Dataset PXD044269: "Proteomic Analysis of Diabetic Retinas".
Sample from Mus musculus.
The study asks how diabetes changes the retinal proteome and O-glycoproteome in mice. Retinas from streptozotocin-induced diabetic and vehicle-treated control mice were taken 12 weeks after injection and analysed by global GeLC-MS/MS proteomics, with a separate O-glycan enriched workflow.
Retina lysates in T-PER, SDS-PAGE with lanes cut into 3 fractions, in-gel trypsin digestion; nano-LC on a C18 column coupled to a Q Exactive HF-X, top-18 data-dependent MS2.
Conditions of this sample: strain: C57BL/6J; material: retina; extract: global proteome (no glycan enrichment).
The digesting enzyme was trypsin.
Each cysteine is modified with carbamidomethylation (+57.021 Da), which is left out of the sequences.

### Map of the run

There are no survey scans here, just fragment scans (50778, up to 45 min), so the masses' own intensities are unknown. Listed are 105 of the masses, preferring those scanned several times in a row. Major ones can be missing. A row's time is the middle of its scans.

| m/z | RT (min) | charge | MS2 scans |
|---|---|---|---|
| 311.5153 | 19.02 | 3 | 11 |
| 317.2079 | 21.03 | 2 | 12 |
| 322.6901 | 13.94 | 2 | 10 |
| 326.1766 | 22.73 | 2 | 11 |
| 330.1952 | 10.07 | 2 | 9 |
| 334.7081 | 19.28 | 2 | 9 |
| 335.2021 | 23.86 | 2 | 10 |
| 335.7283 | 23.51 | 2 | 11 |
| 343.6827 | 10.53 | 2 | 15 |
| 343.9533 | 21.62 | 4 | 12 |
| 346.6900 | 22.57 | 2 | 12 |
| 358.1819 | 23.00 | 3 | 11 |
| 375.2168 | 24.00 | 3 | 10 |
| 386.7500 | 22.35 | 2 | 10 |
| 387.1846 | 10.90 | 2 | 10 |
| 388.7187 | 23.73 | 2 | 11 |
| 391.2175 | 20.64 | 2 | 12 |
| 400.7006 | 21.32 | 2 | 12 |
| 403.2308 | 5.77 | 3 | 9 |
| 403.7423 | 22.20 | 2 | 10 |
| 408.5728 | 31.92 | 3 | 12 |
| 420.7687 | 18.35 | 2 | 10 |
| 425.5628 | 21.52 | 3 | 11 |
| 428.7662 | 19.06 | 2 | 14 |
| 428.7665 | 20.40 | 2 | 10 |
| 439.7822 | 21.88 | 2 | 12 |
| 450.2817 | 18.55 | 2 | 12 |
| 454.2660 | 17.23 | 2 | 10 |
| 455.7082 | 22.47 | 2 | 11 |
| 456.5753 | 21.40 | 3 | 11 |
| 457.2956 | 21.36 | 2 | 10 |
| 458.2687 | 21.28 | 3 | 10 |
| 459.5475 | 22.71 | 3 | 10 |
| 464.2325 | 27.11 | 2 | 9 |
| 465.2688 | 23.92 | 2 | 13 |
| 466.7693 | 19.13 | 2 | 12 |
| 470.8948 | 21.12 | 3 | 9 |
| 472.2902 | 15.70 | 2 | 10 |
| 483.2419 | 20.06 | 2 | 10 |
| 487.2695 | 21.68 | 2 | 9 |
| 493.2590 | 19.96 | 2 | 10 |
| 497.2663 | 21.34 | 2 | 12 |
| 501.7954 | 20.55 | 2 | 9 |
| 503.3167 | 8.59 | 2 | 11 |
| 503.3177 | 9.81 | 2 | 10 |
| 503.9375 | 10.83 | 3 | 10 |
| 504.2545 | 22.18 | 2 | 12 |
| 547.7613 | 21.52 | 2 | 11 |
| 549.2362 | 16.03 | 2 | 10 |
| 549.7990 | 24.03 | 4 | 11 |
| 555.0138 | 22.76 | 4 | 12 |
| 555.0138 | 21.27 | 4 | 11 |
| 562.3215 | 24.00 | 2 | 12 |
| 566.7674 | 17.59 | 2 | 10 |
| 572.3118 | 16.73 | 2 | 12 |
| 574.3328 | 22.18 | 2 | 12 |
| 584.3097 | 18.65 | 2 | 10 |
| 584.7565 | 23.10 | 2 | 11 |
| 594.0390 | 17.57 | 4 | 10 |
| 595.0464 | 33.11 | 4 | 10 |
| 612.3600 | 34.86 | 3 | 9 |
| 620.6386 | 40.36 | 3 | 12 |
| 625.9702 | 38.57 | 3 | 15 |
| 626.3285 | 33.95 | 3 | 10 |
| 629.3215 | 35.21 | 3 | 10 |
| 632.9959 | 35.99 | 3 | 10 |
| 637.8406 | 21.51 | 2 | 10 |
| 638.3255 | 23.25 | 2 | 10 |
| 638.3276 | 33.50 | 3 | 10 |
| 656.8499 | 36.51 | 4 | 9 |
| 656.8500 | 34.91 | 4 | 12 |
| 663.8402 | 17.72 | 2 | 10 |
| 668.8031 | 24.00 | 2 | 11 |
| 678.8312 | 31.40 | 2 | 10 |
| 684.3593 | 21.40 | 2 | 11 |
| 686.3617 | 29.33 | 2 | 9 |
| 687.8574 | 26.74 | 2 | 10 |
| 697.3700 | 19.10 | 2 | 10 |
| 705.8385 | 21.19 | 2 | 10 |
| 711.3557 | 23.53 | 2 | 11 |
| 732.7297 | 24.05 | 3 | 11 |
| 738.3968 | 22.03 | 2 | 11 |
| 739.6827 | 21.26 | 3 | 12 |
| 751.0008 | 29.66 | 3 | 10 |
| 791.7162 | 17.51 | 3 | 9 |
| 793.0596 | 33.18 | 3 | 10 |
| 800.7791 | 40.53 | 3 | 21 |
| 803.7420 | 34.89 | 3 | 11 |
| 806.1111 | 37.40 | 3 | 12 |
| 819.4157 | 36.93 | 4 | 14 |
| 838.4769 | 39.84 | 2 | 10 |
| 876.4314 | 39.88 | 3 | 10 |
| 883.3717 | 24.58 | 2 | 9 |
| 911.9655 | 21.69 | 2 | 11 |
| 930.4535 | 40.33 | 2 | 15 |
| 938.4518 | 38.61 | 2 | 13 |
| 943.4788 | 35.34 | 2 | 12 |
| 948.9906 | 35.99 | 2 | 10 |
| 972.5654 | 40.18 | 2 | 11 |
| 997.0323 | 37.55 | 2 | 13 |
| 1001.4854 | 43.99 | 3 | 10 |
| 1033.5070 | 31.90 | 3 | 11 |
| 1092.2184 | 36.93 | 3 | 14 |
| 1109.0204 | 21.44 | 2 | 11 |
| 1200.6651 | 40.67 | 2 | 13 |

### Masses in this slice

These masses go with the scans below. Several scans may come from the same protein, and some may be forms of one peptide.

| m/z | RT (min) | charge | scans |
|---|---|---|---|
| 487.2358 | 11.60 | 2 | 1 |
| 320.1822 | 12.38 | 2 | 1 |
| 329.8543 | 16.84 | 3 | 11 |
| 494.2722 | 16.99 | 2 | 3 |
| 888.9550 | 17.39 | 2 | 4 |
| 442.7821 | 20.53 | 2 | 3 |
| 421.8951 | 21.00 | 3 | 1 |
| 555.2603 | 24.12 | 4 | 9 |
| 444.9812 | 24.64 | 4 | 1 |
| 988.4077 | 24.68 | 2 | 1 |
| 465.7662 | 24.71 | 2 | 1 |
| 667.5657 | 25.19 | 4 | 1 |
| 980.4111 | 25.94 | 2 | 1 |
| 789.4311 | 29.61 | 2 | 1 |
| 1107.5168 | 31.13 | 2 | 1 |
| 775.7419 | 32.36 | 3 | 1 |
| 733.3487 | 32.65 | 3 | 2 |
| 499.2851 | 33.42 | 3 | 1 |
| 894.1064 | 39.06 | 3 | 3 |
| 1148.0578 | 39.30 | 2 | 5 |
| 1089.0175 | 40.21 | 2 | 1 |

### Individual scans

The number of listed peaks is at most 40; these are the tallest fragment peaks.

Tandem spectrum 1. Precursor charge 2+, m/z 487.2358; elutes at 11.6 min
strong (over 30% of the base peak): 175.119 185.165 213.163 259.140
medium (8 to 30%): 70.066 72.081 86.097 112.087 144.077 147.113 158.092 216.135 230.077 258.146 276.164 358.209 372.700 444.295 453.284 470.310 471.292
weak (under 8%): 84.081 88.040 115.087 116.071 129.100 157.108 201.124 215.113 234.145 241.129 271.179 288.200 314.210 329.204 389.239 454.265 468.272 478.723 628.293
Peak labels: -
Candidates: unidentified

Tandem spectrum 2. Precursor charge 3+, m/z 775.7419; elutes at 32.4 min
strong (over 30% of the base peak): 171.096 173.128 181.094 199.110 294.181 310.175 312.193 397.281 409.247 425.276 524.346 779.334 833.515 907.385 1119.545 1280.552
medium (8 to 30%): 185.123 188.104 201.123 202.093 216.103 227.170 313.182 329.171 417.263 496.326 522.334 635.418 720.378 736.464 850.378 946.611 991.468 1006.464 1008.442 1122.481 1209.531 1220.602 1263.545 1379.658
Peak labels:
internal LPT-18	294.181
y2	310.175
internal LPT	312.193
y3	409.247
y7(2+)	417.263
internal LPTL	425.276
y4	522.334
internal PTLLV	524.346
y5	635.418
y6	736.464
y7	833.515
y8	946.611
b13-17	1263.545
b13	1280.552
Candidates:
- ASNTGAGDRFSTDVLPTLLVYK (confidence 0.90)
From: Phosducin (Pdc, Q9QW08)

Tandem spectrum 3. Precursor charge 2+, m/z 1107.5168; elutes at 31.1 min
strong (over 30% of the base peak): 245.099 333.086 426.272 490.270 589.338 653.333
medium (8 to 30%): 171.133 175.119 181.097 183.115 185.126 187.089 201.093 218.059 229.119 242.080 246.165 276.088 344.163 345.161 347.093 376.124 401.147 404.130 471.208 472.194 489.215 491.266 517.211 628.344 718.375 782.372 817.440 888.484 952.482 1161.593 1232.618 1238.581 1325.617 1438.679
Peak labels:
b2	218.059
b3	333.086
internal PM(+15.99)V	344.163
internal LAC	345.161
y4-64	426.272
a5	489.215
y4	490.270
b5	517.211
y5-64	589.338
y5	653.333
y6-64	718.375
y6	782.372
y7-64	817.440
y8-64	888.484
y8	952.482
y10-64	1161.593
Candidates:
- GCDALNSSLACLAVEYPM(+15.99)VK (confidence 0.90)
From: Phosducin (Pdc, Q9QW08)

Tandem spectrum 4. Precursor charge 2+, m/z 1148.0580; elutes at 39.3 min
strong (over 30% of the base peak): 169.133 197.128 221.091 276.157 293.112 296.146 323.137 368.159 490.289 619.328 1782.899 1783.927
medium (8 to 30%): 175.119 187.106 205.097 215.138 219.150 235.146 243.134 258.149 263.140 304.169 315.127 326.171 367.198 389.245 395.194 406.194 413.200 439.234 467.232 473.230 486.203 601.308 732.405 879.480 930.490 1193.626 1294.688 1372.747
Peak labels:
b2	221.091
y2-18	258.149
y2	276.157
b3	368.159
y3	389.245
internal YEL	406.194
a4	439.234
b4	467.232
y4	490.289
y5-18	601.308
y5	619.328
y6	732.405
y7	879.480
y10	1193.626
Candidates:
- YGFVYELETGEQFLETIEK (confidence 0.99)
From: Phosducin (Pdc, Q9QW08)

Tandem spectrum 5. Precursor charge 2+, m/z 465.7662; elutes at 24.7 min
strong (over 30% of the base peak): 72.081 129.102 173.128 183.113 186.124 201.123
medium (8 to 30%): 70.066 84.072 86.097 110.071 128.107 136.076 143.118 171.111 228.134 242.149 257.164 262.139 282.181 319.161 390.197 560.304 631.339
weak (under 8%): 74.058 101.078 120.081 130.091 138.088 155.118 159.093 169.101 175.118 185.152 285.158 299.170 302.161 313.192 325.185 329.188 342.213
Peak labels: -
Candidates: no reliable match

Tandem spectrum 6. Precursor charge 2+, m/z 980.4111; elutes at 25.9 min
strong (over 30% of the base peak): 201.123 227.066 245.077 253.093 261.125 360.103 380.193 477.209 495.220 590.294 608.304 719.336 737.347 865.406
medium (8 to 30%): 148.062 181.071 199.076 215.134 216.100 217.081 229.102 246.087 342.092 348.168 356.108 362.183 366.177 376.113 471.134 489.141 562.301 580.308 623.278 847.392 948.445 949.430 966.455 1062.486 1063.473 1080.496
Peak labels:
y1	148.062
internal TN	216.100
internal ED-28	217.081
internal ED-18	227.066
internal ED	245.077
internal HD	253.093
internal DED-18	342.092
internal DED	360.103
b3-18	362.183
internal IHD	366.177
b3	380.193
b4-18	477.209
b4	495.220
a5	580.308
b5-18	590.294
b5	608.304
b6-18	719.336
b6	737.347
b7-18	847.392
b7	865.406
b8-18	948.445
b8-17	949.430
b8	966.455
b9-18	1062.486
b9-17	1063.473
b9	1080.496
Candidates:
- EIHDLEQTNMEDEDIE (confidence 0.99)
From: Phosducin (Pdc, Q9QW08)

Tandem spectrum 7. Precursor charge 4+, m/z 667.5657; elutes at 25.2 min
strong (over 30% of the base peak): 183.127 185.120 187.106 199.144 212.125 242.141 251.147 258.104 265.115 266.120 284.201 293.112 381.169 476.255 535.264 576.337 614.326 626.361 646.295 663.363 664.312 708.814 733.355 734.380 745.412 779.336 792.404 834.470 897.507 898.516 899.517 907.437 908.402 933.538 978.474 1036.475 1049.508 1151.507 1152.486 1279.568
Peak labels:
y6-18(2+)	381.169
b4	476.255
y4	535.264
y5-18	646.295
y5	664.312
y11(2+)	708.814
b6	733.355
y6	779.336
y8	1036.475
y9	1151.507
y10	1279.568
Candidates:
- KM(+15.99)SIQEYELIHQDKEDESCLR (confidence 0.90)
From: Phosducin (Pdc, Q9QW08)
Another precursor seems to contribute: GILAADESTGSIAK, 2+, precursor 666.86. Ions: y6 576.337, y9 907.437, y10 978.474, y11 1049.508

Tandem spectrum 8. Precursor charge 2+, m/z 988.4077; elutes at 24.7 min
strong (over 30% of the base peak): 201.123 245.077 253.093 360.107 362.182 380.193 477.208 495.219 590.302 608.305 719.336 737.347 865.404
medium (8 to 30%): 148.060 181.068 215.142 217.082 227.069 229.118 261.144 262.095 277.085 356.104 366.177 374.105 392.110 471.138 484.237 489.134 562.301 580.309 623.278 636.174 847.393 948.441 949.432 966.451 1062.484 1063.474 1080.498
Against scan 6, this peptide measures about 15.99 Da heavier. Shared peaks include scan 6's b3, b4, b5, b6, b7, b8, b9 and y1.
Peak labels:
y1	148.060
internal DL-28	201.123
a2	215.142
internal ED-28	217.082
internal DL	229.118
internal ED	245.077
internal HD	253.093
y2	261.144
internal M(+15.99)E	277.085
b3-18	362.182
internal IHD	366.177
b3	380.193
internal M(+15.99)ED	392.110
b4-18	477.208
b4	495.219
a5	580.309
b5	608.305
b6-18	719.336
b6	737.347
b7-18	847.393
b7	865.404
b8-18	948.441
b8-17	949.432
b8	966.451
b9-18	1062.484
b9-17	1063.474
b9	1080.498
Candidates:
- EIHDLEQTNM(+15.99)EDEDIE (confidence 0.99)
From: Phosducin (Pdc, Q9QW08)

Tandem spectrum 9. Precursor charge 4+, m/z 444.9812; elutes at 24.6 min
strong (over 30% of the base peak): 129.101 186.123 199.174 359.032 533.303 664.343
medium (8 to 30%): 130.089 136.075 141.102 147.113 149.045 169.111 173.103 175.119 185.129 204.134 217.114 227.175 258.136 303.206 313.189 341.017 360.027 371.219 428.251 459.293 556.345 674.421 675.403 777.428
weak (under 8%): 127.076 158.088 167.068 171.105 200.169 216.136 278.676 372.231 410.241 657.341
Peak labels:
y1-18	129.101
y1	147.113
y5(3+)	186.123
y5(2+)	278.676
b3-17	372.231
y4	459.293
y5	556.345
Candidates:
- FKLESEDGDSIPPSKK (confidence 0.60)
From: Phosducin (Pdc, Q9QW08), if the peptide is right

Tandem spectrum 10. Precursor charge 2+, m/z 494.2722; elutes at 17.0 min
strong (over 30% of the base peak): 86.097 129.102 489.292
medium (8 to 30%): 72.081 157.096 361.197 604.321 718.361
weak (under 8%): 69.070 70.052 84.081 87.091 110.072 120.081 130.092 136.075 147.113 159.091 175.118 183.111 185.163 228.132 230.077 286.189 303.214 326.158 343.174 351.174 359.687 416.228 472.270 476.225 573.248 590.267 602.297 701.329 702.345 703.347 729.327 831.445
Peak labels:
V immonium	72.081
K-17 immonium	84.081
L/I immonium	86.097
a2	129.102
y1	147.113
b2	157.096
W immonium	159.091
internal ND	230.077
y2-17	286.189
y2	303.214
y5-17(2+)	351.174
y5(2+)	359.687
y6(2+)	416.228
y3-17	472.270
y3	489.292
y4	604.321
y5-17	701.329
y5	718.361
y6	831.445
Candidates:
- GVINDWRK (confidence 0.99)
From: Phosducin (Pdc, Q9QW08)

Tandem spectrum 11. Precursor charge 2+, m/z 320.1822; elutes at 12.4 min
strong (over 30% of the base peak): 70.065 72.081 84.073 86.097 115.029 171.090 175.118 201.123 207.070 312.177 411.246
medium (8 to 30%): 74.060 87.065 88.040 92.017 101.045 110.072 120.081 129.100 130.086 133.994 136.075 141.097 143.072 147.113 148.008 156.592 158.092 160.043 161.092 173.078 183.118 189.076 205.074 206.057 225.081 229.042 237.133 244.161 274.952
Peak labels: -
Candidates: no reliable match

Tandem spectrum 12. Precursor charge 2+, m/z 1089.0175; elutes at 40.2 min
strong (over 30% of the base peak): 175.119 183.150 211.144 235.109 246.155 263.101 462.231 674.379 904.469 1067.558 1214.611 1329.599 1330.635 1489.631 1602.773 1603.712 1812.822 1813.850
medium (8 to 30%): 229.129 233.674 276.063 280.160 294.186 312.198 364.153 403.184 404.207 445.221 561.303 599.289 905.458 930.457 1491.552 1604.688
Peak labels:
y1	175.119
internal PL-28	183.150
internal PL	211.144
y2-17	229.129
a2	235.109
y2	246.155
b2	263.101
internal CD	276.063
b3	364.153
y4	462.231
y5	561.303
y10-17(2+)	599.289
y6	674.379
y8	904.469
y9	1067.558
y10	1214.611
y13	1602.773
Candidates:
- DFTPLLCDFYTELVSEAR at M+1 (confidence 0.99)
From: Nucleoredoxin-like protein 2 (Nxnl2, Q9D531)

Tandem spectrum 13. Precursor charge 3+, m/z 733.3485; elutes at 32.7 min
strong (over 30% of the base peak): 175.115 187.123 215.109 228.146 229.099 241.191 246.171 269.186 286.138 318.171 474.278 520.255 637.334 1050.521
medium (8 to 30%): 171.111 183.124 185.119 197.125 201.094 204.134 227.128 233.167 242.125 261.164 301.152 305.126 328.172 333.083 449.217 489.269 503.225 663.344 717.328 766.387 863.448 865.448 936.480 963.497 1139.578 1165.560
Against scan 3, this peptide measures about 16.00 Da lighter. Recurring here: scan 3's b3. Shifted by that mass: that scan's y4 to 474.278, y5 to 637.334, y6 to 766.387, y8 to 936.480.
Peak labels:
b3	333.083
y4	474.278
y5	637.334
y6	766.387
y7	865.448
y8	936.480
Candidates:
- GCDALNSSLACLAVEYPMVK (confidence 0.90)
From: Phosducin (Pdc, Q9QW08)

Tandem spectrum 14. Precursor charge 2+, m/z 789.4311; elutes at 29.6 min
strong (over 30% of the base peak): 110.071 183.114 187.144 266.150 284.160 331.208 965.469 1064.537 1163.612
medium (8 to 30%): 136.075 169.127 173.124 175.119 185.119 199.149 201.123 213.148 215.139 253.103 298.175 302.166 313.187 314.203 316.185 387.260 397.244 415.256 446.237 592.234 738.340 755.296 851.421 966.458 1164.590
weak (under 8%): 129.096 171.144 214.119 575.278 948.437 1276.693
Peak labels:
Y immonium	136.075
y1	175.119
b2-18	183.114
internal TI-28	187.144
b2	201.123
internal VN	214.119
internal TI	215.139
b3-18	284.160
internal TTI-18	298.175
internal VVN	313.187
internal TTI	316.185
y3	331.208
a4	387.260
b4-18	397.244
b4	415.256
y4	446.237
y5	575.278
y6	738.340
y7	851.421
y8-17	948.437
y8	965.469
y9	1064.537
y10	1163.612
y11	1276.693
Candidates:
- VTTIVVNIYEDGVR (confidence 0.99)
From: Phosducin (Pdc, Q9QW08)

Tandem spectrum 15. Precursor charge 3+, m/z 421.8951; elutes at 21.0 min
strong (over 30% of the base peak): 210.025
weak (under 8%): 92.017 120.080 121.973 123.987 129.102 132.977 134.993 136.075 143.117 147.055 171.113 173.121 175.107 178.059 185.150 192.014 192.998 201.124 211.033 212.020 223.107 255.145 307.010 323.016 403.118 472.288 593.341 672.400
Peak labels:
F immonium	120.080
Candidates:
- AQLVDTADKFR (confidence 0.60)
From: Spectrin beta chain, erythrocytic (Sptb, P15508), if the peptide is right

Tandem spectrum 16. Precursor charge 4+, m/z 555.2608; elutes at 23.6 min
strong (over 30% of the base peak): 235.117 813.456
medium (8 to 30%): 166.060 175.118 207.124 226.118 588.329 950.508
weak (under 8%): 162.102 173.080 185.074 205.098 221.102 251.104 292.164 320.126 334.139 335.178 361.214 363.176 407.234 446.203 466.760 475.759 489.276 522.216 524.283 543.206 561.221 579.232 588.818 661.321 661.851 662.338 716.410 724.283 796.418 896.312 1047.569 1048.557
Peak labels: -
Candidates: unassigned

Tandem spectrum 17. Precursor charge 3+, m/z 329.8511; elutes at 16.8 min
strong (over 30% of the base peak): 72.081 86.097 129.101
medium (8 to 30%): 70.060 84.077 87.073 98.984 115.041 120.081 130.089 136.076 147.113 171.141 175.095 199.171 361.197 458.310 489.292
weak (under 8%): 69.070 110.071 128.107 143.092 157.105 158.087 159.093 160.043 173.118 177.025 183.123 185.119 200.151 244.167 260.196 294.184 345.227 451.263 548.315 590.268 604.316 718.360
The same neutral mass as scan 10, in a different charge state and at about the same time. The peaks in common include scan 10's y1, y3, y4 and y5.
Peak labels:
V immonium	72.081
L/I immonium	86.097
a2	129.101
y1	147.113
W immonium	159.093
y3	489.292
y4	604.316
y5	718.360
Candidates:
- GVINDWRK (confidence 0.99)
From: Phosducin (Pdc, Q9QW08)

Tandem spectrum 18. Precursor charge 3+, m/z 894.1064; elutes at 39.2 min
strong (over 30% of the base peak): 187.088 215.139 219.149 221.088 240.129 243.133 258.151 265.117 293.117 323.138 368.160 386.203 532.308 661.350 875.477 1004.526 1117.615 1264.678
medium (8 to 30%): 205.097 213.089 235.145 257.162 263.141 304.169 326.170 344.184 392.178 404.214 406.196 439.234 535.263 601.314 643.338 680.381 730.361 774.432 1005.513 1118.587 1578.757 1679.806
Compared with scan 4, the neutral mass is about 385.20 Da heavier. Recurring here: scan 4's b2 and b3. Shifted by that mass: scan 4's y2 to 661.350 (y5 here), y3 to 774.432 (y6 here), y4 to 875.477 (y7 here), y5 to 1004.526 (y8 here), y6 to 1117.615 (y9 here).
Peak labels:
internal GF	205.097
internal TI	215.139
b2	221.088
internal VY-28	235.145
internal EL	243.133
y2-18	257.162
internal VY	263.141
b3	368.160
y3-18	386.203
internal VYE	392.178
y3	404.214
internal YEL	406.196
y4	532.308
y5-18	643.338
y5	661.350
y6	774.432
y7	875.477
y8	1004.526
y9	1117.615
y10	1264.678
Candidates:
- YGFVYELETGEQFLETIEKEQK (confidence 0.90)
From: Phosducin (Pdc, Q9QW08)

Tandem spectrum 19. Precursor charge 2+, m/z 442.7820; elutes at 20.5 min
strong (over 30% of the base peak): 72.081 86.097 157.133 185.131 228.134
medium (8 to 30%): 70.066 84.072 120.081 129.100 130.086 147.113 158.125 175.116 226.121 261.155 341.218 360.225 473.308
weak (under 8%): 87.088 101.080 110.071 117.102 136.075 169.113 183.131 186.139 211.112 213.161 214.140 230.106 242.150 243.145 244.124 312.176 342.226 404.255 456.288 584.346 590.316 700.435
Peak labels:
V immonium	72.081
L/I immonium	86.097
y1-18	129.100
y1-17	130.086
y1	147.113
a2	157.133
b2	185.131
internal IV	213.161
internal VQ	228.134
internal QL	242.150
y2-18	243.145
y2	261.155
internal IVQ	341.218
y3	360.225
y4-17	456.288
y4	473.308
y5-17	584.346
y6	700.435
Candidates:
- AIVQLVNK (confidence 0.99)
From: Platelet-activating factor acetylhydrolase IB subunit alpha1 (Pafah1b3, Q61205)

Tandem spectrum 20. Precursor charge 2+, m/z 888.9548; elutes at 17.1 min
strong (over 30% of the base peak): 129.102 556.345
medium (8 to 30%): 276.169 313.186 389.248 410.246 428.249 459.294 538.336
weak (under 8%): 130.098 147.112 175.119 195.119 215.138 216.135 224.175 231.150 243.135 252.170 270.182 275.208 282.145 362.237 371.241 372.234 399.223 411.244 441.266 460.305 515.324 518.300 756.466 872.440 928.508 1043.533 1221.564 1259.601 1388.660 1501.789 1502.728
Peak labels:
y1-18	129.102
y1	147.112
internal LE-28	215.138
internal SK	216.135
internal LE	243.135
y2	275.208
b2	276.169
internal PPS	282.145
internal PSK	313.186
y3	362.237
b3-18	371.241
b3-17	372.234
b3	389.248
y4	459.294
b4	518.300
y5-18	538.336
y5	556.345
y7	756.466
y9	928.508
y10	1043.533
b11	1221.564
y12	1259.601
y13	1388.660
b14	1502.728
Candidates:
- FKLESEDGDSIPPSKK (confidence 0.99)
From: Phosducin (Pdc, Q9QW08)

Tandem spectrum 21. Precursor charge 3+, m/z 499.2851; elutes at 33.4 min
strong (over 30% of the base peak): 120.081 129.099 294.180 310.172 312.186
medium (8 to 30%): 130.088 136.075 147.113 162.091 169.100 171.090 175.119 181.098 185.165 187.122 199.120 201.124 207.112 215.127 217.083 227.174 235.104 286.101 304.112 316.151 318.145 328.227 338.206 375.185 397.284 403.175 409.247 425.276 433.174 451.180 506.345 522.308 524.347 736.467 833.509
Relative to scan 2, the neutral mass is about 829.37 Da lighter. The peaks in common include scan 2's y2, y3, y6 and y7. Shifted by that mass: that scan's b13 to 451.180 (b4 here).
Peak labels:
F immonium	120.081
y1-17	130.088
Y immonium	136.075
y1	147.113
a2	207.112
internal TD	217.083
internal LL	227.174
b2	235.104
internal STD-18	286.101
internal STD	304.112
y2	310.172
internal TDV	316.151
b3-18	318.145
y3	409.247
internal LPTL	425.276
b4-18	433.174
b4	451.180
y6	736.467
y7	833.509
Candidates:
- FSTDVLPTLLVYK (confidence 0.99)
From: Phosducin (Pdc, Q9QW08)

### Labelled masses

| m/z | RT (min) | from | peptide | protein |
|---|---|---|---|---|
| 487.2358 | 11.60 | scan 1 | unknown | - |
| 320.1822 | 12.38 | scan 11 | unknown | - |
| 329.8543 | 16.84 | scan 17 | GVINDWRK | Pdc |
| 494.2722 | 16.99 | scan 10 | GVINDWRK | Pdc |
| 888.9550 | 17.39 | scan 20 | FKLESEDGDSIPPSKK | Pdc |
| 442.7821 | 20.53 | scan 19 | AIVQLVNK | Pafah1b3 |
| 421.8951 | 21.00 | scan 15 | AQLVDTADKFR (uncertain) | Sptb, if the peptide is right |
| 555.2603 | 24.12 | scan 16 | unknown | - |
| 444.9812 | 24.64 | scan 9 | FKLESEDGDSIPPSKK (uncertain) | Pdc, if the peptide is right |
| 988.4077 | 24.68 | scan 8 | EIHDLEQTNM(+15.99)EDEDIE | Pdc |
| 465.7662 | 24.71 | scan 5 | unknown | - |
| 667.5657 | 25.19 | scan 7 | KM(+15.99)SIQEYELIHQDKEDESCLR | Pdc |
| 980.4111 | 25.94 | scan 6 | EIHDLEQTNMEDEDIE | Pdc |
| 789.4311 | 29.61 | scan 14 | VTTIVVNIYEDGVR | Pdc |
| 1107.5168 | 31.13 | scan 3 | GCDALNSSLACLAVEYPM(+15.99)VK | Pdc |
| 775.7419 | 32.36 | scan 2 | ASNTGAGDRFSTDVLPTLLVYK | Pdc |
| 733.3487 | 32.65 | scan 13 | GCDALNSSLACLAVEYPMVK | Pdc |
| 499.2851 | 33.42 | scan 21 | FSTDVLPTLLVYK | Pdc |
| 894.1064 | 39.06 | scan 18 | YGFVYELETGEQFLETIEKEQK | Pdc |
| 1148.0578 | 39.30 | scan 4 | YGFVYELETGEQFLETIEK | Pdc |
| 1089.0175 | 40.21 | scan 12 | DFTPLLCDFYTELVSEAR at M+1 | Nxnl2 |

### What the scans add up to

- Scans 2, 3, 4, 6, 7, 8, 10, 13, 14, 17, 18, 20 and 21: 10 peptides of Phosducin (Pdc, Q9QW08). These scans cover residues 24-47, 69-89, 109-164, 170-191 and 229-244 of its 244 residues. Scan 9 may belong here too.